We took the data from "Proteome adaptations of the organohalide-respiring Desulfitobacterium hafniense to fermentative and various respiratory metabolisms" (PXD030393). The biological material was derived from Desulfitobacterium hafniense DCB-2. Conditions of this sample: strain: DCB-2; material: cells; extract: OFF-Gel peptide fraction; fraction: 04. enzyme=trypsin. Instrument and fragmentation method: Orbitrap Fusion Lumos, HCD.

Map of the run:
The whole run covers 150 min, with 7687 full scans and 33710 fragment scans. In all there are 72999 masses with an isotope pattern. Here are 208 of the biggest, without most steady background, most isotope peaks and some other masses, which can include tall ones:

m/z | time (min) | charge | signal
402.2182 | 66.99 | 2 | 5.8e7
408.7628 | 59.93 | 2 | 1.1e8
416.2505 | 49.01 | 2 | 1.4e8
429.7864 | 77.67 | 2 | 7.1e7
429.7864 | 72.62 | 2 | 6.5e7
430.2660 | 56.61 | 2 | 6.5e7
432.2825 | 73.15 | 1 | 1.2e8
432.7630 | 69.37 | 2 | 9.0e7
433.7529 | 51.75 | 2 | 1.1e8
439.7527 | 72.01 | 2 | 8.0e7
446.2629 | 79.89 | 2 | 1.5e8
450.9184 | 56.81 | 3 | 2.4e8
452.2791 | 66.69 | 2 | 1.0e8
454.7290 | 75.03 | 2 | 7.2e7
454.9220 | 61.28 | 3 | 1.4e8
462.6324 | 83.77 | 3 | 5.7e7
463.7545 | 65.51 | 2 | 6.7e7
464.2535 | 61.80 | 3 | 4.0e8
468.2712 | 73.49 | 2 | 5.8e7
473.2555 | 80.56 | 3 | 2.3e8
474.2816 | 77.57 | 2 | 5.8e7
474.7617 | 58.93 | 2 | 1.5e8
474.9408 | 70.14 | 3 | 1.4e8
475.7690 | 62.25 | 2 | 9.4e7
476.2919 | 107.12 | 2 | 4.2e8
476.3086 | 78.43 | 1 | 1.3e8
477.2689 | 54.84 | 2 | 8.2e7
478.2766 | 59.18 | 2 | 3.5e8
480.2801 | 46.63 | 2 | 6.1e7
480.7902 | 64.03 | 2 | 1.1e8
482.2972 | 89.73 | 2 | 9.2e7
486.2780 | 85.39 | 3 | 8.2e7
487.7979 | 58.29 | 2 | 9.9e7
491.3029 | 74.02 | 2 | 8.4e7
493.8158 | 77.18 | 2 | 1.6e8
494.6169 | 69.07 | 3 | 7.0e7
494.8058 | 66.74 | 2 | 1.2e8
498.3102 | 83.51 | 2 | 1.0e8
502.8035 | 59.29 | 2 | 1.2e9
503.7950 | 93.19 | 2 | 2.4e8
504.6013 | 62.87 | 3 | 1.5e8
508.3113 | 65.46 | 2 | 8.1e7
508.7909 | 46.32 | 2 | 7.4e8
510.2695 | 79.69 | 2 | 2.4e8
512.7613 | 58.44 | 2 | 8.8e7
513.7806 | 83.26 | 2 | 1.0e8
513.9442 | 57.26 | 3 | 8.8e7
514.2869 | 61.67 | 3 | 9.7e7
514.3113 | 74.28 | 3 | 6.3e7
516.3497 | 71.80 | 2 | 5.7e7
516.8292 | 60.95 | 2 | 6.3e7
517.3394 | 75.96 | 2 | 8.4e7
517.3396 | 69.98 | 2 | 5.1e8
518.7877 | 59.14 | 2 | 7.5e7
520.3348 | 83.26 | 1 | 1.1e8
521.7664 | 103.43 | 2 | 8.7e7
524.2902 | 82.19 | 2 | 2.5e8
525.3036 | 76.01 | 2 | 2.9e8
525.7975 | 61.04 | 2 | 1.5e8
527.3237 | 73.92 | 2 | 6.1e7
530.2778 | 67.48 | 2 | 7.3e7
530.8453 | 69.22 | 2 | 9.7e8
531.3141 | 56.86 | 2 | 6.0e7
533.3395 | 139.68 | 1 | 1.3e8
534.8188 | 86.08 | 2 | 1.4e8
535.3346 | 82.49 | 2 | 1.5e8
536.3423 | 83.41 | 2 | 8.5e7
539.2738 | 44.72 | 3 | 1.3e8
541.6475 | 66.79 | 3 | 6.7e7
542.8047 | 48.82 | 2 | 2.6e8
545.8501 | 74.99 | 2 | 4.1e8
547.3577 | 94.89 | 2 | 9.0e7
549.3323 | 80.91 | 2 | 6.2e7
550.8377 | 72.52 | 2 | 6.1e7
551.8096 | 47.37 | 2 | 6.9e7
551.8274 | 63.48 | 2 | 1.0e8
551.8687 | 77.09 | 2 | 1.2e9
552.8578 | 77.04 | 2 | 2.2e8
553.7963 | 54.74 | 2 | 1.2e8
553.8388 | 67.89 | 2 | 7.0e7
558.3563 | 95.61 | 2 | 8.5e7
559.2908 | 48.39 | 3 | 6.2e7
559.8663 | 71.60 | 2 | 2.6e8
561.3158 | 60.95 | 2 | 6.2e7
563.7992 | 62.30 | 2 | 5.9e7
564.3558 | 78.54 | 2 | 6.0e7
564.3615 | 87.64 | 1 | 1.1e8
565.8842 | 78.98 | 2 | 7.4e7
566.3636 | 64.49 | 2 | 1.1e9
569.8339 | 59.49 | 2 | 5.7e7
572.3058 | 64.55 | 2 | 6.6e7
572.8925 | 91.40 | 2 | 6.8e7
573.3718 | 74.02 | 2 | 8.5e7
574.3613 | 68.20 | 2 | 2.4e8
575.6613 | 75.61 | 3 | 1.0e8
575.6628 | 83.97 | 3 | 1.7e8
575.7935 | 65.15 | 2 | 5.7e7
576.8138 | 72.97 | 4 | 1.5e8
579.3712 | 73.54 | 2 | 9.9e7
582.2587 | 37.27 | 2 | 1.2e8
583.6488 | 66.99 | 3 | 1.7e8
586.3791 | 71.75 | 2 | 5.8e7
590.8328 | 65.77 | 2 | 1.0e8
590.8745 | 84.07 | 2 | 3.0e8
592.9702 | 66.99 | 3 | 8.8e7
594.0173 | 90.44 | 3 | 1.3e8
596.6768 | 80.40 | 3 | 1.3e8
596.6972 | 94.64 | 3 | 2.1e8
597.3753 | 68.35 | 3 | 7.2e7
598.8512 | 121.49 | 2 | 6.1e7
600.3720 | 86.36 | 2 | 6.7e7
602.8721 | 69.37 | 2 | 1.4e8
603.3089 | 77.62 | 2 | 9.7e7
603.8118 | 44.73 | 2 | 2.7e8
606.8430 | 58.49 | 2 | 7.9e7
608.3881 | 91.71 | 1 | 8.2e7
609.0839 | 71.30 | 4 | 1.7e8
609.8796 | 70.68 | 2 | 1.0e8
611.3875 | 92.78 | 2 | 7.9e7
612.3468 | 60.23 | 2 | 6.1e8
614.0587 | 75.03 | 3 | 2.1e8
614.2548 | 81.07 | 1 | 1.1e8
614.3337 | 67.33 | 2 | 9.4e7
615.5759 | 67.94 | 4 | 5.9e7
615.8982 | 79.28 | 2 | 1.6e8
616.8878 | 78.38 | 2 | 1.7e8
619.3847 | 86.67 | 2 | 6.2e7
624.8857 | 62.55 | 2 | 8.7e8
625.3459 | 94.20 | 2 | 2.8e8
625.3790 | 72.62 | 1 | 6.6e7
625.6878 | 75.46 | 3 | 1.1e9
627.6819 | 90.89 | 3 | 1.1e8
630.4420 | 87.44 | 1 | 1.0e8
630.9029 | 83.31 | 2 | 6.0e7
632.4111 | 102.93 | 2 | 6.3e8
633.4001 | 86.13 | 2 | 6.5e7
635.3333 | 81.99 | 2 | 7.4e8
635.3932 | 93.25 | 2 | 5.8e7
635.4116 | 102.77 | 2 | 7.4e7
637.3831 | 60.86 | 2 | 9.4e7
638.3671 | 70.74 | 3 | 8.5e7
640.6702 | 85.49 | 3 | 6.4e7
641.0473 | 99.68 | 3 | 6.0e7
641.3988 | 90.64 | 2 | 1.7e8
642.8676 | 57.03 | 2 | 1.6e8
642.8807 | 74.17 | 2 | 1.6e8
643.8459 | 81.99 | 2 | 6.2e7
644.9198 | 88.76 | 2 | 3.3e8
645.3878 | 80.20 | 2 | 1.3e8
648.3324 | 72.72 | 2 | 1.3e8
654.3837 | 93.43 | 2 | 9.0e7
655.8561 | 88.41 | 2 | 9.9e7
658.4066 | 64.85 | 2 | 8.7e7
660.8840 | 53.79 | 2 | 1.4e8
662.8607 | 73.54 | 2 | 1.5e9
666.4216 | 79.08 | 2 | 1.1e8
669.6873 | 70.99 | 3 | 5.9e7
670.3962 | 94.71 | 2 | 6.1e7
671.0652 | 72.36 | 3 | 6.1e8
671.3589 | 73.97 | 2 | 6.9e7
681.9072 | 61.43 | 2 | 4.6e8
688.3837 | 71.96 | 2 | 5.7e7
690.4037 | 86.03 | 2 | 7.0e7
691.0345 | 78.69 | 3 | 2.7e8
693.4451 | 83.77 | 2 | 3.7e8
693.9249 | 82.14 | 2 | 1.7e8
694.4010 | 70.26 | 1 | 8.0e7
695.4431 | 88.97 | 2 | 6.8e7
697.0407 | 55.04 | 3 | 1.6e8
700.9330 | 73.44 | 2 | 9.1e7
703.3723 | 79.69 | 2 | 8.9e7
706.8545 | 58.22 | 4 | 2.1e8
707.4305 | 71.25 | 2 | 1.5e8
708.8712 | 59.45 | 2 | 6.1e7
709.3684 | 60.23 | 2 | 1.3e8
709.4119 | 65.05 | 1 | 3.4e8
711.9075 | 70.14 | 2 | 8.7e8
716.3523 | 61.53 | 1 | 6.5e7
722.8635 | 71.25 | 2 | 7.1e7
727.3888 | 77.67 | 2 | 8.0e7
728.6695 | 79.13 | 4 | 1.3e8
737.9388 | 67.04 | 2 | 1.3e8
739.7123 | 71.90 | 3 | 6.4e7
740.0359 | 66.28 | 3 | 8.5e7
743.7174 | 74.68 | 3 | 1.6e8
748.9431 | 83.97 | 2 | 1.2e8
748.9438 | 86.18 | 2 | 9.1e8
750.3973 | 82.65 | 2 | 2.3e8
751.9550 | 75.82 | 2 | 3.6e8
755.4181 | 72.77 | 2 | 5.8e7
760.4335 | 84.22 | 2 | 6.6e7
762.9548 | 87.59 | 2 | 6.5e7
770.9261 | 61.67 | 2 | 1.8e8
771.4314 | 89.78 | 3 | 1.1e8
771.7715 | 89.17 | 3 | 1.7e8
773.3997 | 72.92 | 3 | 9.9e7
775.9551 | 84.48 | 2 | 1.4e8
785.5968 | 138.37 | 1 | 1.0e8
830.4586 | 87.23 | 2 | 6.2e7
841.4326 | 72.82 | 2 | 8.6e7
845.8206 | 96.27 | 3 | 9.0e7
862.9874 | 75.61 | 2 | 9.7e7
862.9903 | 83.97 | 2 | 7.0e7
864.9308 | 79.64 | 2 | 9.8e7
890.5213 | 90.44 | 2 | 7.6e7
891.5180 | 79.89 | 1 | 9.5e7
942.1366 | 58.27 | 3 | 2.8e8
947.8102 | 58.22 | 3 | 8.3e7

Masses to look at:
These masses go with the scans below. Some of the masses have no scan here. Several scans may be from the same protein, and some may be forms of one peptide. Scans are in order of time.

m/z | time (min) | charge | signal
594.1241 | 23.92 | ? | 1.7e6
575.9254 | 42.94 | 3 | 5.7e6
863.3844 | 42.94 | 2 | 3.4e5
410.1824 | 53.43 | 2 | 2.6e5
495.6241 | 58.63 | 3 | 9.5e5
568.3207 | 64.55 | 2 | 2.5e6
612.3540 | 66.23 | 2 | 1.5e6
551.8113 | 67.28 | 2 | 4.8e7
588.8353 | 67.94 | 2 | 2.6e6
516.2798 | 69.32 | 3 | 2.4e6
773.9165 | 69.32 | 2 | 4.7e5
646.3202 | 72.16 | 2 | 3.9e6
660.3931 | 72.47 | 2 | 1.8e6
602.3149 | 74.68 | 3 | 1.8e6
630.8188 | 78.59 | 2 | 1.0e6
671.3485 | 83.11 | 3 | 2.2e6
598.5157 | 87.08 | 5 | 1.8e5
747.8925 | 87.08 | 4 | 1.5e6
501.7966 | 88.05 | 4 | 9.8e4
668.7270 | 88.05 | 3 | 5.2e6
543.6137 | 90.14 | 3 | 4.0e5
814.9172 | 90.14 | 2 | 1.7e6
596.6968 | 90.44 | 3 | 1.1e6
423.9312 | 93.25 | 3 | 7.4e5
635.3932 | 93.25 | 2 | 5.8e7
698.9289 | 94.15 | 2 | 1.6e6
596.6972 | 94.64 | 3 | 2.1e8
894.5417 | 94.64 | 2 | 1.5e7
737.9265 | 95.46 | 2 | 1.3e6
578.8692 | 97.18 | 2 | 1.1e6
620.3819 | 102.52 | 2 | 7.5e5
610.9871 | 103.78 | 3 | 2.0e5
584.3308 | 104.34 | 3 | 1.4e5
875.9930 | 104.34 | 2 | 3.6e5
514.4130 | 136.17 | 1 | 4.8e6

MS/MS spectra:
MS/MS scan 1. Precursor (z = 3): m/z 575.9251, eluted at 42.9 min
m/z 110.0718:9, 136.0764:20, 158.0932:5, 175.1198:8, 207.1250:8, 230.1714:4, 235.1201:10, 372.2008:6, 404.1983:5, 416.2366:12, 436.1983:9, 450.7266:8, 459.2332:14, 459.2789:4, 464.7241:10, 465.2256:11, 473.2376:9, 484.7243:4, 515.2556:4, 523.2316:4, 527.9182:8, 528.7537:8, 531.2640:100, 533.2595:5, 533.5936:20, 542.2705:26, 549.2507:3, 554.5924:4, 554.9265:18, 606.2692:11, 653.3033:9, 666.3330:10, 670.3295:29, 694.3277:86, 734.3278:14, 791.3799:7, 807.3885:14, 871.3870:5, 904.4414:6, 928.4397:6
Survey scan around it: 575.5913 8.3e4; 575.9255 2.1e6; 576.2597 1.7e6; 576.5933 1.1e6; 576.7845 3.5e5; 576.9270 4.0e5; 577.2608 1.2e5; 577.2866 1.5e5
Best candidate: [TMT6plex]-ADDYPHQM[Oxidation]SGGM[Oxidation]R (99%)
Source protein: Oligopeptide/dipeptide ABC transporter, ATPase subunit (Dhaf_0456, B8G200)
Labelled peaks: imm H = 110.07; imm Y = 136.08; y1-NH3 = 158.09; y1 = 175.12; int PH-CO = 207.13; whole tag = 230.17; int PH = 235.12; y4-CH4SO = 372.20; b2 = 416.24; y4 = 436.20; y5-CH4SO = 459.23; b6(2+) = 464.72; b6(2+) M+1 = 465.23; y5 = 523.23; b7(2+) = 528.75; b3 = 531.26; prec-CH4SO(3+) = 554.59; y6-CH4SO = 606.27; a4 = 666.33; b4 = 694.33; y7-CH4SO = 734.33; b5 = 791.38; y8-CH4SO = 871.39; b6 = 928.44

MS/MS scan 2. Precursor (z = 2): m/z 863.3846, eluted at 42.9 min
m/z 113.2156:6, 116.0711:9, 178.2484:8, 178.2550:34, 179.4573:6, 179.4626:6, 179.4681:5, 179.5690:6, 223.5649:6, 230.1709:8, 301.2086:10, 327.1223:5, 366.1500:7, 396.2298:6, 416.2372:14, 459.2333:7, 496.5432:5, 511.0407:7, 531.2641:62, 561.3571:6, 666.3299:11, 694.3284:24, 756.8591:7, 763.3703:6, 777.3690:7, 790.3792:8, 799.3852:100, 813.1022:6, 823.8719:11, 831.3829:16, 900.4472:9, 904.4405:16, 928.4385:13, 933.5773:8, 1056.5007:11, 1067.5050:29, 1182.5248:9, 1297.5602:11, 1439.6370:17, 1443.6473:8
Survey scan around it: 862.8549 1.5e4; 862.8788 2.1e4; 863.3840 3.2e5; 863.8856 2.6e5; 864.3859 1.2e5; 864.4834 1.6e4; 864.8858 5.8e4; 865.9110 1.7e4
Same neutral mass as scan 1, at another charge and at about the same time. Recurring here: scan 1's b2, b3, b4 and b6.
Best candidate: [TMT6plex]-ADDYPHQM[Oxidation]SGGM[Oxidation]R (99%)
Source protein: Oligopeptide/dipeptide ABC transporter, ATPase subunit (Dhaf_0456, B8G200)
Labelled peaks: whole tag = 230.17; b1 = 301.21; y6-NH3(2+) = 327.12; b2 = 416.24; y5-CH4SO = 459.23; b3 = 531.26; a4 = 666.33; b4 = 694.33; prec-CH4SO(2+) = 831.38; a6 = 900.45; b6 = 928.44; b7 = 1056.50

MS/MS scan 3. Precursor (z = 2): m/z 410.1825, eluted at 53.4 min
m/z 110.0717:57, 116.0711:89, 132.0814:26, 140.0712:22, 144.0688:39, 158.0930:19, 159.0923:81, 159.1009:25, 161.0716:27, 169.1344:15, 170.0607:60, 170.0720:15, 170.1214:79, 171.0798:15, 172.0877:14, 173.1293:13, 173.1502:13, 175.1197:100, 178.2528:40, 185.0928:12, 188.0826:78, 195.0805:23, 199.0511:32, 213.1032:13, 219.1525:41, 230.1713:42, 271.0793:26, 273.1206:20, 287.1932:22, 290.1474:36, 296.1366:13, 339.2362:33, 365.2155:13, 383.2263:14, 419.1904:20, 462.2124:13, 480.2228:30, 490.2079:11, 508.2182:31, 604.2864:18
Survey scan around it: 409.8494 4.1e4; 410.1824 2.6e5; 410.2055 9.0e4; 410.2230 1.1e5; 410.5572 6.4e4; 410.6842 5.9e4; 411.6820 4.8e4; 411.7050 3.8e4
Best candidate: unassigned

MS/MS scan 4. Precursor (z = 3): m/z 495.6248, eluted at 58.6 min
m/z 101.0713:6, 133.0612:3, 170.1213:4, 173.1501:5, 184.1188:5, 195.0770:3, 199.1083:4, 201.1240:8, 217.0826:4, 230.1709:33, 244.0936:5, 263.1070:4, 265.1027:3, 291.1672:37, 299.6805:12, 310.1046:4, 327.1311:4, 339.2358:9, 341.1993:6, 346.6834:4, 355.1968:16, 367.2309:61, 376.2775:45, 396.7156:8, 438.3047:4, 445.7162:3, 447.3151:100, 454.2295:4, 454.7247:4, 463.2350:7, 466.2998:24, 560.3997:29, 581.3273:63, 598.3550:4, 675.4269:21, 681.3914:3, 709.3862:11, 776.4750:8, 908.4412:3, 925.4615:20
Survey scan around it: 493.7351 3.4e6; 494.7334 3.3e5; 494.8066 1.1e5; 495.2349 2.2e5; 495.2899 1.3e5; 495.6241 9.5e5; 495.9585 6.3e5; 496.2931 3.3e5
Best candidate: [TMT6plex]-HVDQTDIAK[TMT6plex] (99%)
Source protein: Uroporphyrinogen decarboxylase (URO-D) domain-containing protein (Dhaf_2932, B8FYN2)
Labelled peaks: imm Q = 101.07; b1(2+) = 184.12; int TD = 217.08; whole tag = 230.17; int DQ = 244.09; b3(2+) = 291.17; a1 = 339.24; b4-NH3(2+) = 346.68; b4(2+) = 355.20; b1 = 367.23; y1 = 376.28; b5-H2O(2+) = 396.72; a2 = 438.30; y2 = 447.32; b6-H2O(2+) = 454.23; b6-NH3(2+) = 454.72; b6(2+) = 463.24; b2 = 466.30; y3 = 560.40; b3 = 581.33; y4 = 675.43; a4 = 681.39; b4 = 709.39; y5 = 776.48; b6-NH3 = 908.44; b6 = 925.46

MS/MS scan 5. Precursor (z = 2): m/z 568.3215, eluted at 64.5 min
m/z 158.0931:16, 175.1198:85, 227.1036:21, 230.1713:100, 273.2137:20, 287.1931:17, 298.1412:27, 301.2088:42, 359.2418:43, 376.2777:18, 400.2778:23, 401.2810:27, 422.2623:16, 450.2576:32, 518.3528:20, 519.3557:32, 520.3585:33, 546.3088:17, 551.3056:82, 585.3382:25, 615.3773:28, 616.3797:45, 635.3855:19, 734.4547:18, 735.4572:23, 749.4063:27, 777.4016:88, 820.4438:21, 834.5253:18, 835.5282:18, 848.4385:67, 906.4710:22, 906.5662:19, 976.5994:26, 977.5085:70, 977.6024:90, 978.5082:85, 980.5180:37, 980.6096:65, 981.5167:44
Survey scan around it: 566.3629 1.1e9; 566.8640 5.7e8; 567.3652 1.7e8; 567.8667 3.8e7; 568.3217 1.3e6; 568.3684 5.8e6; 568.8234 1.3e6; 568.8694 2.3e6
Best candidate: [TMT6plex]-GYTPEAIR (99%)
Source protein: Glutamine--tRNA ligase (glnS, B8G0E0)
Labelled peaks: y1-NH3 = 158.09; y1 = 175.12; whole tag = 230.17; b1 = 287.19; int PEA = 298.14; y3 = 359.24; a2 = 422.26; b2 = 450.26; b3 = 551.31; y5 = 585.34; a5 = 749.41; b5 = 777.40; a6 = 820.44; b6 = 848.44

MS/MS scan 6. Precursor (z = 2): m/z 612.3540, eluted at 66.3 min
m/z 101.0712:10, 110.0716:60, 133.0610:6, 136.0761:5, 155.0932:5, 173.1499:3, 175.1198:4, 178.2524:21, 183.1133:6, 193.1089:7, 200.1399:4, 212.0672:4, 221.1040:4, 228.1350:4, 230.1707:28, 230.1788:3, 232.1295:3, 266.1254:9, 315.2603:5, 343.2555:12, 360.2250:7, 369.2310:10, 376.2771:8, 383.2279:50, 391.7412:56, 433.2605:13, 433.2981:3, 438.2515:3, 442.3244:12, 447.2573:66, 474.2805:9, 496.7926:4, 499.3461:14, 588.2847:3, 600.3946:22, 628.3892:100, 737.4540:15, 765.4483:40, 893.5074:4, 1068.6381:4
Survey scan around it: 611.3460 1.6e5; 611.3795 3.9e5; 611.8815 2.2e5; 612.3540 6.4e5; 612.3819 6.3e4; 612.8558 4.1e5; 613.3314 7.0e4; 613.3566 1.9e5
Best candidate: [TMT6plex]-LVGEHQVVN (99%)
Source protein: tetrahydrofolate synthase (Dhaf_4360, B8FVG3)
Labelled peaks: imm Q = 101.07; imm H = 110.07; y1 = 133.06; int QV-CO = 200.14; int QV = 228.14; whole tag = 230.17; y2 = 232.13; int HQ = 266.13; a1 = 315.26; b1 = 343.26; b5(2+) = 383.23; b6-H2O(2+) = 438.25; b2 = 442.32; b6(2+) = 447.26; b7(2+) = 496.79; b3 = 499.35; a4 = 600.39; b4 = 628.39; a5 = 737.45; b5 = 765.45; b6 = 893.51

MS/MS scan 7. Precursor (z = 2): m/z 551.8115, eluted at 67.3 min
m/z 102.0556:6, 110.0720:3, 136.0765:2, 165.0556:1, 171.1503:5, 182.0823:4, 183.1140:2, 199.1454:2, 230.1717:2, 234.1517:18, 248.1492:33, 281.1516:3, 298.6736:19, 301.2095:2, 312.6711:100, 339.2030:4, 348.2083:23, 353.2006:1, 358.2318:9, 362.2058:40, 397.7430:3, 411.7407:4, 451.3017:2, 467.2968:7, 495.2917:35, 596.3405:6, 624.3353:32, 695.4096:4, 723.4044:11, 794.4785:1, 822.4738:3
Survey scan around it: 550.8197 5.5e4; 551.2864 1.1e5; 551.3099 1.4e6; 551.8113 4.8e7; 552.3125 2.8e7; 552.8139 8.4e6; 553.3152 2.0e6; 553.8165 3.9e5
Best candidate: [TMT6plex]-AGHEVVVY (99%)
Source protein: 2-hydroxy-3-oxopropionate reductase (Dhaf_1173, B8G116)
Labelled peaks: imm E = 102.06; imm H = 110.07; imm Y = 136.08; int VV-CO = 171.15; y1 = 182.08; int VV = 199.15; whole tag = 230.17; y2 = 281.15; b1 = 301.21; b4(2+) = 312.67; b5-H2O(2+) = 353.20; b2 = 358.23; b5(2+) = 362.21; b6(2+) = 411.74; a3 = 467.30; b3 = 495.29; a4 = 596.34; b4 = 624.34; a5 = 695.41; b5 = 723.40; a6 = 794.48; b6 = 822.47

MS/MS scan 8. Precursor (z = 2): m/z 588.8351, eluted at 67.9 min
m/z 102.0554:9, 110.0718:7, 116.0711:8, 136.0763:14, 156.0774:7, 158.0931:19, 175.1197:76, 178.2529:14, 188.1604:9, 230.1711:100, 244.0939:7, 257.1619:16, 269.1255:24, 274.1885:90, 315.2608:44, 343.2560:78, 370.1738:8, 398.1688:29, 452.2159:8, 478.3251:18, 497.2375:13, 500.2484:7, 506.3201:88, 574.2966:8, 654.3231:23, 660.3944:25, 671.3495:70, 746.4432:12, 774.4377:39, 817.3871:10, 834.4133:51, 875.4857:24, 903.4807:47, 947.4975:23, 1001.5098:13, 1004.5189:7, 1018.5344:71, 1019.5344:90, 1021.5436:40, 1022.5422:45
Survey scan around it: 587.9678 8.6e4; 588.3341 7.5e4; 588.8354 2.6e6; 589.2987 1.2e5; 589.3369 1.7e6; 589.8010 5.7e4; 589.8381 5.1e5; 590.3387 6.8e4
Best candidate: [TMT6plex]-LYPGNEVR (99%)
Source protein: Glutamine--tRNA ligase (glnS, B8G0E0)
Labelled peaks: imm E = 102.06; imm Y = 136.08; y1-NH3 = 158.09; y1 = 175.12; whole tag = 230.17; int NE = 244.09; y2-NH3 = 257.16; int PGN = 269.13; y2 = 274.19; a1 = 315.26; b1 = 343.26; int PGNE = 398.17; a2 = 478.33; int PGNEV = 497.24; y4-NH3 = 500.25; b2 = 506.32; y5 = 574.30; y6-NH3 = 654.32; b4 = 660.39; y6 = 671.35; a5 = 746.44; b5 = 774.44; y7-NH3 = 817.39; y7 = 834.41; a6 = 875.49; b6 = 903.48

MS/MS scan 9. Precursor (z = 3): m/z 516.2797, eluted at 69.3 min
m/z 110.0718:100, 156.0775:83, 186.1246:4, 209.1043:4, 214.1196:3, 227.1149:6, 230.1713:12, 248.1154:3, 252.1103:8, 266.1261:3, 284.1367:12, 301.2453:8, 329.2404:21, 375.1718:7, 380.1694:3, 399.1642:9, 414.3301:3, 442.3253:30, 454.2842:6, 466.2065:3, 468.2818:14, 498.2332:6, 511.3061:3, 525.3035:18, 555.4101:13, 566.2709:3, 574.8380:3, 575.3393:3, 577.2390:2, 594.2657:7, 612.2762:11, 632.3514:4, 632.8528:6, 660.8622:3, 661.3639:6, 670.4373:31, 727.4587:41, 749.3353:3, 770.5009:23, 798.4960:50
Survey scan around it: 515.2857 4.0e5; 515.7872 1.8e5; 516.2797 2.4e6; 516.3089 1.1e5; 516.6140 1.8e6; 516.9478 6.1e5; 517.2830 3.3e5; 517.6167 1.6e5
Best candidate: [TMT6plex]-VLIDGAHNVDGAH (99%)
Source protein: tetrahydrofolate synthase (Dhaf_4360, B8FVG3)
Labelled peaks: imm H = 110.07; y1 = 156.08; int NV-CO = 186.12; y2-H2O = 209.10; int NV = 214.12; y2 = 227.11; whole tag = 230.17; int HN = 252.11; y3-H2O = 266.13; y3 = 284.14; a1 = 301.25; b1 = 329.24; y7(2+) = 375.17; int GAHN = 380.17; y4 = 399.16; a2 = 414.33; b2 = 442.33; int HNVD = 466.21; b7(2+) = 468.28; y5 = 498.23; b8(2+) = 525.30; b3 = 555.41; b9(2+) = 574.84; b9(2+) M+1 = 575.34; y6-H2O = 594.27; y6 = 612.28; b10(2+) = 632.35; b10(2+) M+1 = 632.85; b11(2+) = 660.86; b4 = 670.44; b5 = 727.46; y7 = 749.34; a6 = 770.50; b6 = 798.50

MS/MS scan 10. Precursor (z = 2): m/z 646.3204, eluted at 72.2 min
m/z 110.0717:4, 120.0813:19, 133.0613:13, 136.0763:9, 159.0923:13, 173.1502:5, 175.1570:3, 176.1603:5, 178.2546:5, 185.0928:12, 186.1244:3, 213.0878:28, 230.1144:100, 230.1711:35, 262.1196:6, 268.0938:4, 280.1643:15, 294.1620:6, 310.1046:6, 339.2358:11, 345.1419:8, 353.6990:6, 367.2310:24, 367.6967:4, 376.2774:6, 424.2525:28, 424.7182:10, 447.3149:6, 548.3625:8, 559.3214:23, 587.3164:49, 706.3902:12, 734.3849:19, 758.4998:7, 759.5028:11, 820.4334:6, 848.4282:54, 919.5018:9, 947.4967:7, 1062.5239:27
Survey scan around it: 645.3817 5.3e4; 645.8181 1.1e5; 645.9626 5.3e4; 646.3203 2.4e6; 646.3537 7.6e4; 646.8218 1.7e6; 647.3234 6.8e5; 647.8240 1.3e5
Best candidate: [TMT6plex]-HGYFNVDPN (99%)
Source protein: Glutamine--tRNA ligase (glnS, B8G0E0)
Labelled peaks: imm H = 110.07; imm F = 120.08; y1 = 133.06; imm Y = 136.08; y2-NH3 = 213.09; y2 = 230.11; whole tag = 230.17; int FN = 262.12; a1 = 339.24; y3 = 345.14; b1 = 367.23; b4(2+) = 367.70; b2 = 424.25; b5(2+) = 424.72; a3 = 559.32; b3 = 587.32; a4 = 706.39; b4 = 734.38; a5 = 820.43; b5 = 848.43; a6 = 919.50; b6 = 947.50; b7 = 1062.52

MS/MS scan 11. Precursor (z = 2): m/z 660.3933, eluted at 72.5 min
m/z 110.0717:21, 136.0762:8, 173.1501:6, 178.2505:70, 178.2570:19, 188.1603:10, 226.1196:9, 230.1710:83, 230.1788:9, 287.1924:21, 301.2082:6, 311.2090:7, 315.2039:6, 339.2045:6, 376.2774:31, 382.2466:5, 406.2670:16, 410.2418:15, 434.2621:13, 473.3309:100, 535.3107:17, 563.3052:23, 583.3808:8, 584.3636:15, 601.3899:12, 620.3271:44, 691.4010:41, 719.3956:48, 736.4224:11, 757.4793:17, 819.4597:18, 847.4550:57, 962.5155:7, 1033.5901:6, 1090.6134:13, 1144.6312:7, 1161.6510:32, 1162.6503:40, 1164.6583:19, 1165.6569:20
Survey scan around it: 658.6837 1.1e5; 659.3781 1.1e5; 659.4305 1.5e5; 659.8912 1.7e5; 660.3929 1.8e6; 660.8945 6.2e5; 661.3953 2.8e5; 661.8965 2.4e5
Best candidate: [TMT6plex]-GFEGVQPK[TMT6plex] (99%)
Source protein: Methicillin resistance protein (Dhaf_4843, B8FZ86)
Labelled peaks: int QP = 226.12; whole tag = 230.17; b1 = 287.19; y1 = 376.28; a2 = 406.27; b2 = 434.26; y2 = 473.33; a3 = 535.31; b3 = 563.31; y3-H2O = 583.38; y3-NH3 = 584.36; y3 = 601.39; b4 = 620.33; a5 = 691.40; b5 = 719.40; y5 = 757.48; a6 = 819.46; b6 = 847.46; y7 = 1033.59

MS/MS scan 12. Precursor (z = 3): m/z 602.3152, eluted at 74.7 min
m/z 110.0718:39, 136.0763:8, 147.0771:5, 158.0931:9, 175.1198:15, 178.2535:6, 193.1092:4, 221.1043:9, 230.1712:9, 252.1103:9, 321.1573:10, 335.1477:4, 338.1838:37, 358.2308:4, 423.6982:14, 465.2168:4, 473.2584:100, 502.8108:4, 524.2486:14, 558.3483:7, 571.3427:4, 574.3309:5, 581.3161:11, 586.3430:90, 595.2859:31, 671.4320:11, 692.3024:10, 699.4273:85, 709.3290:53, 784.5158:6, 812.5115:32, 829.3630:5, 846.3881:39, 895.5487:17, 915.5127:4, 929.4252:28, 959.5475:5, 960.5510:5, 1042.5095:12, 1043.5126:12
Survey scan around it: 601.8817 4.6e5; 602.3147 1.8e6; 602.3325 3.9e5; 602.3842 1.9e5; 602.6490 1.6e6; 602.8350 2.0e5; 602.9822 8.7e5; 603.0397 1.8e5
Best candidate: [TMT6plex]-GADILLM[Oxidation]HNAGEYR (99%)
Source protein: 4Fe-4S ferredoxin (Dhaf_0249, B8G0P8)
Labelled peaks: imm H = 110.07; imm Y = 136.08; y1-NH3 = 158.09; y1 = 175.12; whole tag = 230.17; int HN = 252.11; y2-NH3 = 321.16; y2 = 338.18; b2 = 358.23; y7(2+) = 423.70; b3 = 473.26; y4 = 524.25; a4 = 558.35; b4 = 586.34; y5 = 595.29; a5 = 671.43; y6-NH3 = 692.30; b5 = 699.43; y6 = 709.33; a6 = 784.52; b6 = 812.51; y7-NH3 = 829.36; y7 = 846.39; b7-CH4SO = 895.55; y8-CH4SO = 929.43; b7 = 959.55; b7 M+1 = 960.55; y9-CH4SO = 1042.51; y9-CH4SO M+1 = 1043.51

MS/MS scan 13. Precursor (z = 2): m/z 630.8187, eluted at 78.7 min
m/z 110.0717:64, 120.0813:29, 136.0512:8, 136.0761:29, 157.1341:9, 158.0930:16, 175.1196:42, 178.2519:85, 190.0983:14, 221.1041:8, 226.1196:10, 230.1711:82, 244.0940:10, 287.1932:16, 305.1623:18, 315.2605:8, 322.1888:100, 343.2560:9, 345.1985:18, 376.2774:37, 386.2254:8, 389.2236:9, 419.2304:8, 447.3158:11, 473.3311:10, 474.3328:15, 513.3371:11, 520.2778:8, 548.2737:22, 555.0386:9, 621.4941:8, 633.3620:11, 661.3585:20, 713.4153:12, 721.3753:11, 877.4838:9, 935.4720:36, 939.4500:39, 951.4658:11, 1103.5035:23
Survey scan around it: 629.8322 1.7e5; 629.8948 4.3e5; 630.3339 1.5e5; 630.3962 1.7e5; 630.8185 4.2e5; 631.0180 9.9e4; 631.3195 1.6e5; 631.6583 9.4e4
Best candidate: [TMT6plex]-GC[Carbamidomethyl]TLYDFR (98%)
Source protein: Methicillin resistance protein (Dhaf_4843, B8FZ86)
Labelled peaks: imm F = 120.08; imm Y = 136.08; y1-NH3 = 158.09; y1 = 175.12; whole tag = 230.17; b1 = 287.19; y2-NH3 = 305.16; y2 = 322.19; a2 = 419.23; a3 = 520.28; b3 = 548.27; a4 = 633.36; b4 = 661.36; b6 = 939.45

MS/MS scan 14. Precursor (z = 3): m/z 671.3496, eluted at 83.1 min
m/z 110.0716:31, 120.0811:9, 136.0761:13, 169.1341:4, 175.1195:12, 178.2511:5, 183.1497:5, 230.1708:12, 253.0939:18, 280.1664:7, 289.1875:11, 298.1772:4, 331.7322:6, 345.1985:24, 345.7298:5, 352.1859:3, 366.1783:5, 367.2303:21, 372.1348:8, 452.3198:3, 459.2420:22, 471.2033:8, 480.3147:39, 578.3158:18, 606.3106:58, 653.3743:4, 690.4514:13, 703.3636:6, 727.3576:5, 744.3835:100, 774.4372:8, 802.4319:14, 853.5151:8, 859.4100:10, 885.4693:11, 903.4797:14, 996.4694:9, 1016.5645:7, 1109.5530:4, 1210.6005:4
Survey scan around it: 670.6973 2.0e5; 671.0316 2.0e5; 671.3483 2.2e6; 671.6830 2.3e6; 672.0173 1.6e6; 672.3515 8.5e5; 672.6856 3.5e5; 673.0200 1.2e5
Best candidate: [TMT6plex]-N[Deamidated]NFPVTLHDPC[Carbamidomethyl]NVVR (98%)
Source protein: 4Fe-4S ferredoxin (Dhaf_0249, B8G0P8)
Labelled peaks: imm H = 110.07; imm F = 120.08; y1 = 175.12; whole tag = 230.17; int HD = 253.09; int PVT-H2O = 280.17; int PVT = 298.18; b1 = 345.20; int LHD = 366.18; int PC[Carbamidomethyl]N = 372.13; b2 = 459.24; int PC[Carbamidomethyl]NV = 471.20; a3 = 578.32; b3 = 606.31; b4 = 703.36; y6-NH3 = 727.36; y6 = 744.38; a5 = 774.44; b5 = 802.43; y7 = 859.41; b6-H2O = 885.47; b6 = 903.48; y8 = 996.47; b7 = 1016.56; y9 = 1109.55; y10 = 1210.60

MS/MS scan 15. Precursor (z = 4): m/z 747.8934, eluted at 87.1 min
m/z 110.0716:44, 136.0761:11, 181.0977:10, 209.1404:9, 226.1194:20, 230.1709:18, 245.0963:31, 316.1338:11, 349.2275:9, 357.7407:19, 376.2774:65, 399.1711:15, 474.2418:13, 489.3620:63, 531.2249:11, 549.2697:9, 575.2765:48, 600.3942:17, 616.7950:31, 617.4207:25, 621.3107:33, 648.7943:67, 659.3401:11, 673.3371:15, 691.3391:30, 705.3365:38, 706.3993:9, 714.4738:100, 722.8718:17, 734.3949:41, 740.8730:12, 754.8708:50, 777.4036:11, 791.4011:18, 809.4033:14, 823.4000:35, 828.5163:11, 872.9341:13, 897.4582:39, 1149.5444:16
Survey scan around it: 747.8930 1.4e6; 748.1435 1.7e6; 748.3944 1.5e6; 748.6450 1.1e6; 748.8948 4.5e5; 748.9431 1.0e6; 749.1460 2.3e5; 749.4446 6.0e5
Best candidate: [TMT6plex]-DEFIYHDM[Oxidation]IVHVPM[Oxidation]ATNPQIK[TMT6plex] (99%)
Source protein: Polyamine aminopropyltransferase (speE, B8FZG7)
Labelled peaks: imm H = 110.07; imm Y = 136.08; int PQ = 226.12; whole tag = 230.17; int PM[Oxidation] = 245.10; int PM[Oxidation]A = 316.13; y4-NH3(2+) = 349.23; y4(2+) = 357.74; y1 = 376.28; b2 = 474.24; y2 = 489.36; int PM[Oxidation]ATN = 531.22; b11(3+) = 549.27; b7(2+) = 575.28; y3-NH3 = 600.39; y3 = 617.42; b3 = 621.31; b8(2+) = 648.79; b9(2+) = 705.34; a4 = 706.40; y4 = 714.47; b4 = 734.39; b10(2+) = 754.87; b11(2+) = 823.40; y5 = 828.52; b12(2+) = 872.93; b5 = 897.46; b7 = 1149.54

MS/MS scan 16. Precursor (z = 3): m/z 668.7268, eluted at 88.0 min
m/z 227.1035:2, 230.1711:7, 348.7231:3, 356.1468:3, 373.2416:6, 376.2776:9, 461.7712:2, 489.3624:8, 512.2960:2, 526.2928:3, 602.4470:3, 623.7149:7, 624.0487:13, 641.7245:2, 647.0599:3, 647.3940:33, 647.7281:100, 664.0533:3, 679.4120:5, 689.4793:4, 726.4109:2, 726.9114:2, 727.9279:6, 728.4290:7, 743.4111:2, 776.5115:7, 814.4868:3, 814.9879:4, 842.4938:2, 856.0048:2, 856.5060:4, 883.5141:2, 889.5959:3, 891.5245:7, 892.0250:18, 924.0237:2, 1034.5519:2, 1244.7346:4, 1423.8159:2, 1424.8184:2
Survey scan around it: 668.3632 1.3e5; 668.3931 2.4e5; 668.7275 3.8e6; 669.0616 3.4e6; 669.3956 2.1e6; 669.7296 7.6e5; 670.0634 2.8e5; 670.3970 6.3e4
Best candidate: [TMT6plex]-M[Oxidation]NLRPEEISSIIK[TMT6plex] (90%)
Source protein: ATP synthase subunit alpha (atpA, B8FZ36)
Labelled peaks: whole tag = 230.17; y1 = 376.28; y2 = 489.36; y3 = 602.45; prec-CH4SO(3+) = 647.39; y4 = 689.48; b4-NH3 = 743.41; y5 = 776.51; y12(2+) = 814.49; y12(2+) M+1 = 814.99; y6 = 889.60; y9 = 1244.73

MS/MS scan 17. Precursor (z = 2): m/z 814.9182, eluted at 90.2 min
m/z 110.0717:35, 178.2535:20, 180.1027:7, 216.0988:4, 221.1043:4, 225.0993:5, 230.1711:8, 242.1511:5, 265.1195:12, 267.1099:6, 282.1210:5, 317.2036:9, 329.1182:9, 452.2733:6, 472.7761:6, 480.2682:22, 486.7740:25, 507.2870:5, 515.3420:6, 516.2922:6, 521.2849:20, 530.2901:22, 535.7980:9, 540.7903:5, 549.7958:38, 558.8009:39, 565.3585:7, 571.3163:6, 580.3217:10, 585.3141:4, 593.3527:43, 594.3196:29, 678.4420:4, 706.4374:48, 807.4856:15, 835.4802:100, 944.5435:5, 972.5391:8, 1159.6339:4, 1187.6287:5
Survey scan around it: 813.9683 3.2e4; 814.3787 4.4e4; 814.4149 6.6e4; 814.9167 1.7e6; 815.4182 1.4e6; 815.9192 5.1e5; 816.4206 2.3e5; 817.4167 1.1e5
Best candidate: [TMT6plex]-SYLLEHSGALM[Oxidation]Y (99%)
Source protein: Glycosyl transferase group 1 (Dhaf_4495, B8FWJ8)
Labelled peaks: imm H = 110.07; int SGA = 216.10; int HS = 225.10; whole tag = 230.17; int GAL = 242.15; y2-CH4SO = 265.12; int EH = 267.11; int HSG = 282.12; b1 = 317.20; y2 = 329.12; a2 = 452.27; b2 = 480.27; b6(2+) = 486.77; b7-H2O(2+) = 521.28; b7(2+) = 530.29; b8-H2O(2+) = 549.80; b8(2+) = 558.80; a3 = 565.36; b9-H2O(2+) = 585.31; b3 = 593.35; b9(2+) = 594.32; a4 = 678.44; b4 = 706.44; a5 = 807.49; b5 = 835.48; a6 = 944.54; b6 = 972.54; a9 = 1159.63; b9 = 1187.63

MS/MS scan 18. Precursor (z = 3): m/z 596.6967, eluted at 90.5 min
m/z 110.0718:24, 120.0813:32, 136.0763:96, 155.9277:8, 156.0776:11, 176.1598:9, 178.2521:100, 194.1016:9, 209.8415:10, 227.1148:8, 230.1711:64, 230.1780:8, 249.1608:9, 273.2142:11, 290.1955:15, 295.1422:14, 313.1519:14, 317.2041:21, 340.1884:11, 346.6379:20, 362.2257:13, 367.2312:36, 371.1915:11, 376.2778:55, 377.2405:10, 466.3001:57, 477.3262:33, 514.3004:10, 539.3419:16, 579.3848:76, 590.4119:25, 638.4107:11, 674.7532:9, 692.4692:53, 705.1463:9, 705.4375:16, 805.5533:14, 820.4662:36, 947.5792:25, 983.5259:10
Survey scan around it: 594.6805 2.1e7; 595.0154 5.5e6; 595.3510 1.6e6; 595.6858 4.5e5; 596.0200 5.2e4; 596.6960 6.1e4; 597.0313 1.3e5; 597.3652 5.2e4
Best candidate: [TMT6plex]-HVLIIYDDLTK[TMT6plex] (99%)
Source protein: ATP synthase subunit alpha (atpA, B8FZ36)
Labelled peaks: imm H = 110.07; imm Y = 136.08; whole tag = 230.17; b3(2+) = 290.20; b1 = 367.23; y1 = 376.28; b2 = 466.30; y2 = 477.33; b3 = 579.38; y3 = 590.41; b4 = 692.47; y4 = 705.44; b5 = 805.55; y5 = 820.47; y6 = 983.53

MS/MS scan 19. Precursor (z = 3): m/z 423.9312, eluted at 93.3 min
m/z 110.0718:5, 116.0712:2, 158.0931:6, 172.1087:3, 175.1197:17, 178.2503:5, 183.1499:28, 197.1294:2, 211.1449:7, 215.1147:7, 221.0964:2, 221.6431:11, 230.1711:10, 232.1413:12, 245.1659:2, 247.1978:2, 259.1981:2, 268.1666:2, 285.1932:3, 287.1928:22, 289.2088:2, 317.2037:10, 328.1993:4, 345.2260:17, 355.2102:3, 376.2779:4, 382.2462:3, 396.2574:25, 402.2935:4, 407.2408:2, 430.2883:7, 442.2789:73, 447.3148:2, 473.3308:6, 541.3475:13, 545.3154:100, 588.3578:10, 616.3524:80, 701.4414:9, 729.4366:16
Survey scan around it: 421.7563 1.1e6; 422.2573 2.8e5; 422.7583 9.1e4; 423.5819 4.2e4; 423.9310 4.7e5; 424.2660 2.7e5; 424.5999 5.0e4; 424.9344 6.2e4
Best candidate: [TMT6plex]-SIDAIVPIGR (99%)
Source protein: ATP synthase subunit alpha (atpA, B8FZ36)
Labelled peaks: y1-NH3 = 158.09; y1 = 175.12; int PI-CO = 183.15; int VP = 197.13; int PI = 211.14; y2-NH3 = 215.11; y4(2+) = 221.64; whole tag = 230.17; y2 = 232.14; int PIG = 268.17; a1 = 289.21; b1 = 317.20; y3-NH3 = 328.20; y3 = 345.23; a2 = 402.29; b2 = 430.29; y4 = 442.28; y5 = 541.35; b3 = 545.32; a4 = 588.36; b4 = 616.35; a5 = 701.44; b5 = 729.44

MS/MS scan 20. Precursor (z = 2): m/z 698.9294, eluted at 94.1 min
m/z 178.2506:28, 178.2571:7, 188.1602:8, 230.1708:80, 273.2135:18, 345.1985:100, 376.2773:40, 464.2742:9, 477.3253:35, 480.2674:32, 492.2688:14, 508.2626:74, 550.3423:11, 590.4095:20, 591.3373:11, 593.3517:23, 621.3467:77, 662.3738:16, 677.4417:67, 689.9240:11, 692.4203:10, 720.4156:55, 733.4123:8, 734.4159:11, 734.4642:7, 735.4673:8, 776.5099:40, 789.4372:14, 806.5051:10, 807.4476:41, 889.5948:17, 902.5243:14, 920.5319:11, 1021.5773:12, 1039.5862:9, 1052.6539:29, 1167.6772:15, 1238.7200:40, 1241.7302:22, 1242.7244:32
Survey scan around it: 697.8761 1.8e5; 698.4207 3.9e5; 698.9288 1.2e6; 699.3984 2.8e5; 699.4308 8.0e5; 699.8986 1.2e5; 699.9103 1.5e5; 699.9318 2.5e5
Best candidate: [TMT6plex]-DYLVSLTK[TMT6plex] (99%)
Source protein: tetrahydrofolate synthase (Dhaf_4360, B8FVG3)
Labelled peaks: whole tag = 230.17; b1 = 345.20; y1 = 376.28; y2 = 477.33; a2 = 480.27; b2 = 508.26; y3 = 590.41; a3 = 593.35; b3 = 621.35; y4 = 677.44; prec-H2O(2+) = 689.92; a4 = 692.42; b4 = 720.42; y5 = 776.51; b5-H2O = 789.44; b5 = 807.45; y6 = 889.59; b6-H2O = 902.52; b6 = 920.53; b7 = 1021.58; y7 = 1052.65

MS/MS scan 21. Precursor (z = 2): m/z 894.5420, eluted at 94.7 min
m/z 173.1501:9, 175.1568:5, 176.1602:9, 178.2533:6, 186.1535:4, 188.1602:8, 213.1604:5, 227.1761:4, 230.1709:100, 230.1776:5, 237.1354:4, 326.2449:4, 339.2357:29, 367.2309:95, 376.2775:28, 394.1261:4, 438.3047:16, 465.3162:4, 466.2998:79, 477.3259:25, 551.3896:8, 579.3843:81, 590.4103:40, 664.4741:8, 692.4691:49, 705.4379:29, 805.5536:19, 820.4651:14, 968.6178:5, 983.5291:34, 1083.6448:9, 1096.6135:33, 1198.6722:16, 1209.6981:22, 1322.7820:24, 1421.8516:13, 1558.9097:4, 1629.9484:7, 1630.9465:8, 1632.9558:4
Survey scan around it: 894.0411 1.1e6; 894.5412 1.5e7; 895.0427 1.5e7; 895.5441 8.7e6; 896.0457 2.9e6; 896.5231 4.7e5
The same neutral mass as scan 18, at another charge, but 4 min later. The peaks in common include that scan's b4, b5, y1, y2, y3, y4, y5 and y6.
Best candidate: [TMT6plex]-HVLIIYDDLTK[TMT6plex] (99%)
Source protein: ATP synthase subunit alpha (atpA, B8FZ36)
Labelled peaks: int VL = 213.16; int LI = 227.18; whole tag = 230.17; int VLI = 326.24; a1 = 339.24; b1 = 367.23; y1 = 376.28; int YDD = 394.13; a2 = 438.30; b2 = 466.30; y2 = 477.33; a3 = 551.39; b3 = 579.38; y3 = 590.41; a4 = 664.47; b4 = 692.47; y4 = 705.44; b5 = 805.55; y5 = 820.47; b6 = 968.62; y6 = 983.53; b7 = 1083.64; y7 = 1096.61; b8 = 1198.67; y8 = 1209.70; y9 = 1322.78; y10 = 1421.85

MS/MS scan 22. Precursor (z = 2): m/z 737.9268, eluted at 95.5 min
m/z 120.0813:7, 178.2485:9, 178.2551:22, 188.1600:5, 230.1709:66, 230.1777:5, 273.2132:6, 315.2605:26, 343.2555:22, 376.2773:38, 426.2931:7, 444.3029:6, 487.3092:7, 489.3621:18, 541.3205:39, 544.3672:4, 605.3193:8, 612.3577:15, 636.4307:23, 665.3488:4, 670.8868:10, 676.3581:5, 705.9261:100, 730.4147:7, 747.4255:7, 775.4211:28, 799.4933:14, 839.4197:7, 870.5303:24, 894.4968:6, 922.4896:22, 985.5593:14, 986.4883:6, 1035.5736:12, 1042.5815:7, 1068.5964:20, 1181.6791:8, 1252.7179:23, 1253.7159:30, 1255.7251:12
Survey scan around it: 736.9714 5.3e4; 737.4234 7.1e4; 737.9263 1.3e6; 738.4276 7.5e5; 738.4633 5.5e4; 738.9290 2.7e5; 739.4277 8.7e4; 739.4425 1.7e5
Best candidate: [TMT6plex]-LM[Oxidation]DAYFIK[TMT6plex] (99%)
Source protein: Glutamine--tRNA ligase (glnS, B8G0E0)
Labelled peaks: imm F = 120.08; whole tag = 230.17; a1 = 315.26; b1 = 343.26; y1 = 376.28; b2-CH4SO = 426.29; y2 = 489.36; b3-CH4SO = 541.32; b3 = 605.32; b4-CH4SO = 612.36; y3 = 636.43; b4 = 676.36; prec-CH4SO(2+) = 705.93; b5-CH4SO = 775.42; y4 = 799.49; b5 = 839.42; y5 = 870.53; b6-CH4SO = 922.49; y6 = 985.56; b6 = 986.49; b7-CH4SO = 1035.57; y7-CH4SO = 1068.60

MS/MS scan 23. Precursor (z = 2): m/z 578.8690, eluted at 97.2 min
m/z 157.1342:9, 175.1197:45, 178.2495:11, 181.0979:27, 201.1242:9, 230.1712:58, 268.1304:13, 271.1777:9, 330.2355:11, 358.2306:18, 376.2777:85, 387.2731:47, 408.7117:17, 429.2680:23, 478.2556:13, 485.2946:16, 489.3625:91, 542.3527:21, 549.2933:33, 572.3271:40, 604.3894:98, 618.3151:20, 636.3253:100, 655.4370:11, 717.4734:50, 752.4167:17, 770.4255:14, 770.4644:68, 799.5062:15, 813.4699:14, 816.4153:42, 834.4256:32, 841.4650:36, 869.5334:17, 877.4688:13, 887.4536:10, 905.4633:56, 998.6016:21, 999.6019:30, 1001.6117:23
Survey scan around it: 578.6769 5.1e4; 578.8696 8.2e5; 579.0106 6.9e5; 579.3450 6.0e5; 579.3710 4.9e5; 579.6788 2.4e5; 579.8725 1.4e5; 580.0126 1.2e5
Best candidate: [TMT6plex]-QALLDVLR (99%)
Source protein: tetrahydrofolate synthase (Dhaf_4360, B8FVG3)
Labelled peaks: y1 = 175.12; whole tag = 230.17; y2-NH3 = 271.18; a1 = 330.24; b1 = 358.23; y3 = 387.27; b2 = 429.27; b3 = 542.35; b4 = 655.44; b5 = 770.46; y7 = 799.51; b6 = 869.53

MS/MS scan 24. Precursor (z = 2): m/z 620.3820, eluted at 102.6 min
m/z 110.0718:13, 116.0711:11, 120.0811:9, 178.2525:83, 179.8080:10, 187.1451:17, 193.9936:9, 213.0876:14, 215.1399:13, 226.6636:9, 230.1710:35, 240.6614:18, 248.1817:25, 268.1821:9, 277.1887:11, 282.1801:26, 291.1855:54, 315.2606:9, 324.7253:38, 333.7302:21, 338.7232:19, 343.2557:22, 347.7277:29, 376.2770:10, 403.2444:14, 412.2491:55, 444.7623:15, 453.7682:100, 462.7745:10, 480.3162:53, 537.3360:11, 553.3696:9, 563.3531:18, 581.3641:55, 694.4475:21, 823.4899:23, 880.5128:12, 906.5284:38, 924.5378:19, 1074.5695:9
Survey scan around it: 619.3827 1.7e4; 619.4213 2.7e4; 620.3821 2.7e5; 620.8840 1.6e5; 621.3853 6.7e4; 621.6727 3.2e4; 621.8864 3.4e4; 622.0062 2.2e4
Best candidate: [TMT6plex]-LHTIETLLA (70%); or another sequence or form (30%)
Source protein: Transcriptional regulator, CdaR (Dhaf_2331, B8FTC8), if the peptide is right
Labelled peaks: imm H = 110.07; int TI-CO = 187.15; int TI = 215.14; whole tag = 230.17; a1 = 315.26; b4-H2O(2+) = 338.72; b1 = 343.26; b4(2+) = 347.73; b5-H2O(2+) = 403.24; b5(2+) = 412.25; b6-H2O(2+) = 453.77; b6(2+) = 462.77; b2 = 480.32; a3 = 553.37; b3-H2O = 563.35; b3 = 581.36; b4 = 694.45; b5 = 823.49; b6-H2O = 906.53; b6 = 924.54

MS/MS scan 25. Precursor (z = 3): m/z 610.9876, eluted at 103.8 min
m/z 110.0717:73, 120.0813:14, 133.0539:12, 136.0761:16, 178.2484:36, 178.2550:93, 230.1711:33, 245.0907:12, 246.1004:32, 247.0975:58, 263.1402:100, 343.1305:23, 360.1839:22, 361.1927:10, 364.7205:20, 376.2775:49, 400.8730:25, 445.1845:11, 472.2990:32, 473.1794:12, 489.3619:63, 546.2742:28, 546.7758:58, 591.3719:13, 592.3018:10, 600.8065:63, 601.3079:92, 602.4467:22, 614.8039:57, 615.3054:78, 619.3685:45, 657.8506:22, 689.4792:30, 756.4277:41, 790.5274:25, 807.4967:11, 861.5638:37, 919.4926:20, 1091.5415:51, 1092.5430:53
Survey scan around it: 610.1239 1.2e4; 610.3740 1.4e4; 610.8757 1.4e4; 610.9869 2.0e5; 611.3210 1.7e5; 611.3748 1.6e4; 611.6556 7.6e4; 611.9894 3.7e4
Best candidate: [TMT6plex]-LEFHYGDHIINPF (99%)
Source protein: Non-specific serine/threonine protein kinase (Dhaf_2499, B8FUB3)
Labelled peaks: imm H = 110.07; imm F = 120.08; imm Y = 136.08; whole tag = 230.17; y2 = 263.14; b2 = 472.30; int HYGD = 473.18; b7(2+) = 546.27; a3 = 591.37; b8(2+) = 614.80; b8(2+) M+1 = 615.31; b3 = 619.37; b4 = 756.43; b5 = 919.49; b7 = 1091.54; b7 M+1 = 1092.54

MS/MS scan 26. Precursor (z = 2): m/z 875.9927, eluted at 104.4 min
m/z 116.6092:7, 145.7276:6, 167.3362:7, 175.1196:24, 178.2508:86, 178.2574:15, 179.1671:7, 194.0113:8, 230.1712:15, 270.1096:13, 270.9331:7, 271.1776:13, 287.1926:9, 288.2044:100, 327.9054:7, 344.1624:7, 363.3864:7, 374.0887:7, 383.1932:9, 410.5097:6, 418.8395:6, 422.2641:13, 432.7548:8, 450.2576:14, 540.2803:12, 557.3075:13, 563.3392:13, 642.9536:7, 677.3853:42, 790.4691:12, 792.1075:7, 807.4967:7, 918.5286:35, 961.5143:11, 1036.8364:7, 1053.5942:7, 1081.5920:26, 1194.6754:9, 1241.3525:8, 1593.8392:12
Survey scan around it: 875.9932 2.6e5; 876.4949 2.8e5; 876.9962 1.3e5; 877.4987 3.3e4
Best candidate: [TMT6plex]-GYLNLQYLPGDIR (99%)
Source protein: Cobalamin synthesis protein P47K (Dhaf_0046, B8FY10)
Labelled peaks: y1 = 175.12; whole tag = 230.17; int PGD = 270.11; y2-NH3 = 271.18; b1 = 287.19; y2 = 288.20; int LPGD = 383.19; a2 = 422.26; b2 = 450.26; y5-NH3 = 540.28; y5 = 557.31; b3 = 563.34; b4 = 677.39; b5 = 790.47; b6 = 918.53; y8 = 961.51; a7 = 1053.59; b7 = 1081.59; b8 = 1194.68

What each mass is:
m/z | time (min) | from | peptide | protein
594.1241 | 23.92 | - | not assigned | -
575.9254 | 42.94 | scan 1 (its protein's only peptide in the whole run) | [TMT6plex]-ADDYPHQM[Oxidation]SGGM[Oxidation]R | Oligopeptide/dipeptide ABC transporter, ATPase subunit (B8G200) (rests on one peptide)
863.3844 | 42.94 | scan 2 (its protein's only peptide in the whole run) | [TMT6plex]-ADDYPHQM[Oxidation]SGGM[Oxidation]R | Oligopeptide/dipeptide ABC transporter, ATPase subunit (B8G200) (rests on one peptide)
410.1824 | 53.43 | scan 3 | not assigned | -
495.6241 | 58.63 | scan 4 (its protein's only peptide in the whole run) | [TMT6plex]-HVDQTDIAK[TMT6plex] | Uroporphyrinogen decarboxylase (URO-D) domain-containing protein (B8FYN2) (rests on one peptide)
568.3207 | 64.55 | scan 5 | [TMT6plex]-GYTPEAIR | glnS
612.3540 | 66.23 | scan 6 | [TMT6plex]-LVGEHQVVN | tetrahydrofolate synthase (B8FVG3)
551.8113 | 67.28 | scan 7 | [TMT6plex]-AGHEVVVY | 2-hydroxy-3-oxopropionate reductase (B8G116)
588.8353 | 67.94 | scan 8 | [TMT6plex]-LYPGNEVR | glnS
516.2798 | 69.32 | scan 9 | [TMT6plex]-VLIDGAHNVDGAH | tetrahydrofolate synthase (B8FVG3)
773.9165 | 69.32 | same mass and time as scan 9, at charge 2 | [TMT6plex]-VLIDGAHNVDGAH | tetrahydrofolate synthase (B8FVG3)
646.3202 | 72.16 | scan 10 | [TMT6plex]-HGYFNVDPN | glnS
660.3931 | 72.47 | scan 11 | [TMT6plex]-GFEGVQPK[TMT6plex] | Methicillin resistance protein (B8FZ86)
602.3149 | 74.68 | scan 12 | [TMT6plex]-GADILLM[Oxidation]HNAGEYR | 4Fe-4S ferredoxin (B8G0P8)
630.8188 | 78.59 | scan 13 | [TMT6plex]-GC[Carbamidomethyl]TLYDFR | Methicillin resistance protein (B8FZ86)
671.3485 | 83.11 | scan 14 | [TMT6plex]-N[Deamidated]NFPVTLHDPC[Carbamidomethyl]NVVR | 4Fe-4S ferredoxin (B8G0P8)
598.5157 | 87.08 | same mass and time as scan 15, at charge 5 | [TMT6plex]-DEFIYHDM[Oxidation]IVHVPM[Oxidation]ATNPQIK[TMT6plex] | speE
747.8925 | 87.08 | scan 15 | [TMT6plex]-DEFIYHDM[Oxidation]IVHVPM[Oxidation]ATNPQIK[TMT6plex] | speE
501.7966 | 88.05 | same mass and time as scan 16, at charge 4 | [TMT6plex]-M[Oxidation]NLRPEEISSIIK[TMT6plex] | atpA
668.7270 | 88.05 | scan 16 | [TMT6plex]-M[Oxidation]NLRPEEISSIIK[TMT6plex] | atpA
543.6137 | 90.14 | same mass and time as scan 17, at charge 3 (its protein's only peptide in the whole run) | [TMT6plex]-SYLLEHSGALM[Oxidation]Y | Glycosyl transferase group 1 (B8FWJ8) (rests on one peptide)
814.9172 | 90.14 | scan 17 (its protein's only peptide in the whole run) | [TMT6plex]-SYLLEHSGALM[Oxidation]Y | Glycosyl transferase group 1 (B8FWJ8) (rests on one peptide)
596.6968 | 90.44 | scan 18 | [TMT6plex]-HVLIIYDDLTK[TMT6plex] | atpA
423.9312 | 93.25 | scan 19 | [TMT6plex]-SIDAIVPIGR | atpA
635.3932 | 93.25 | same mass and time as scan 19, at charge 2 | [TMT6plex]-SIDAIVPIGR | atpA
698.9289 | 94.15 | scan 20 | [TMT6plex]-DYLVSLTK[TMT6plex] | tetrahydrofolate synthase (B8FVG3)
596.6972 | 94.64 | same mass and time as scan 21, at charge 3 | [TMT6plex]-HVLIIYDDLTK[TMT6plex] | atpA
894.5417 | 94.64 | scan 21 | [TMT6plex]-HVLIIYDDLTK[TMT6plex] | atpA
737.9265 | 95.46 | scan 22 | [TMT6plex]-LM[Oxidation]DAYFIK[TMT6plex] | glnS
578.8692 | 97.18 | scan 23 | [TMT6plex]-QALLDVLR | tetrahydrofolate synthase (B8FVG3)
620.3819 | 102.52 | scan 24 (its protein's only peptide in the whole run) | [TMT6plex]-LHTIETLLA (uncertain) | Transcriptional regulator, CdaR (B8FTC8), if the peptide is right (rests on one peptide)
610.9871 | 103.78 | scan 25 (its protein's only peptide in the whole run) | [TMT6plex]-LEFHYGDHIINPF | Non-specific serine/threonine protein kinase (B8FUB3) (rests on one peptide)
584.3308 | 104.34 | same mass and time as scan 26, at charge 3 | [TMT6plex]-GYLNLQYLPGDIR | Cobalamin synthesis protein P47K (B8FY10)
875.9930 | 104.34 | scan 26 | [TMT6plex]-GYLNLQYLPGDIR | Cobalamin synthesis protein P47K (B8FY10)
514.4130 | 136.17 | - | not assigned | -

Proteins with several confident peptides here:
- Scans 5, 8, 10 and 22: 4 peptides of Glutamine--tRNA ligase (glnS, B8G0E0). These scans cover residues 299-306, 403-418 and 511-519 of its 540 residues.
- Scans 6, 9, 20 and 23: 4 peptides of tetrahydrofolate synthase (Dhaf_4360, B8FVG3). These scans cover residues 33-40, 280-288, 334-346 and 450-457 of its 459 residues.
- Scans 11 and 13: 2 peptides of Methicillin resistance protein (Dhaf_4843, B8FZ86). These scans cover residues 140-147 and 284-291 of its 360 residues.
- Scans 12 and 14: 2 peptides of 4Fe-4S ferredoxin (Dhaf_0249, B8G0P8). These scans cover residues 265-278 and 391-405 of its 537 residues.
- Scans 16, 18, 19 and 21: 3 peptides of ATP synthase subunit alpha (atpA, B8FZ36). These scans cover residues 1-13, 152-161 and 255-265 of its 502 residues.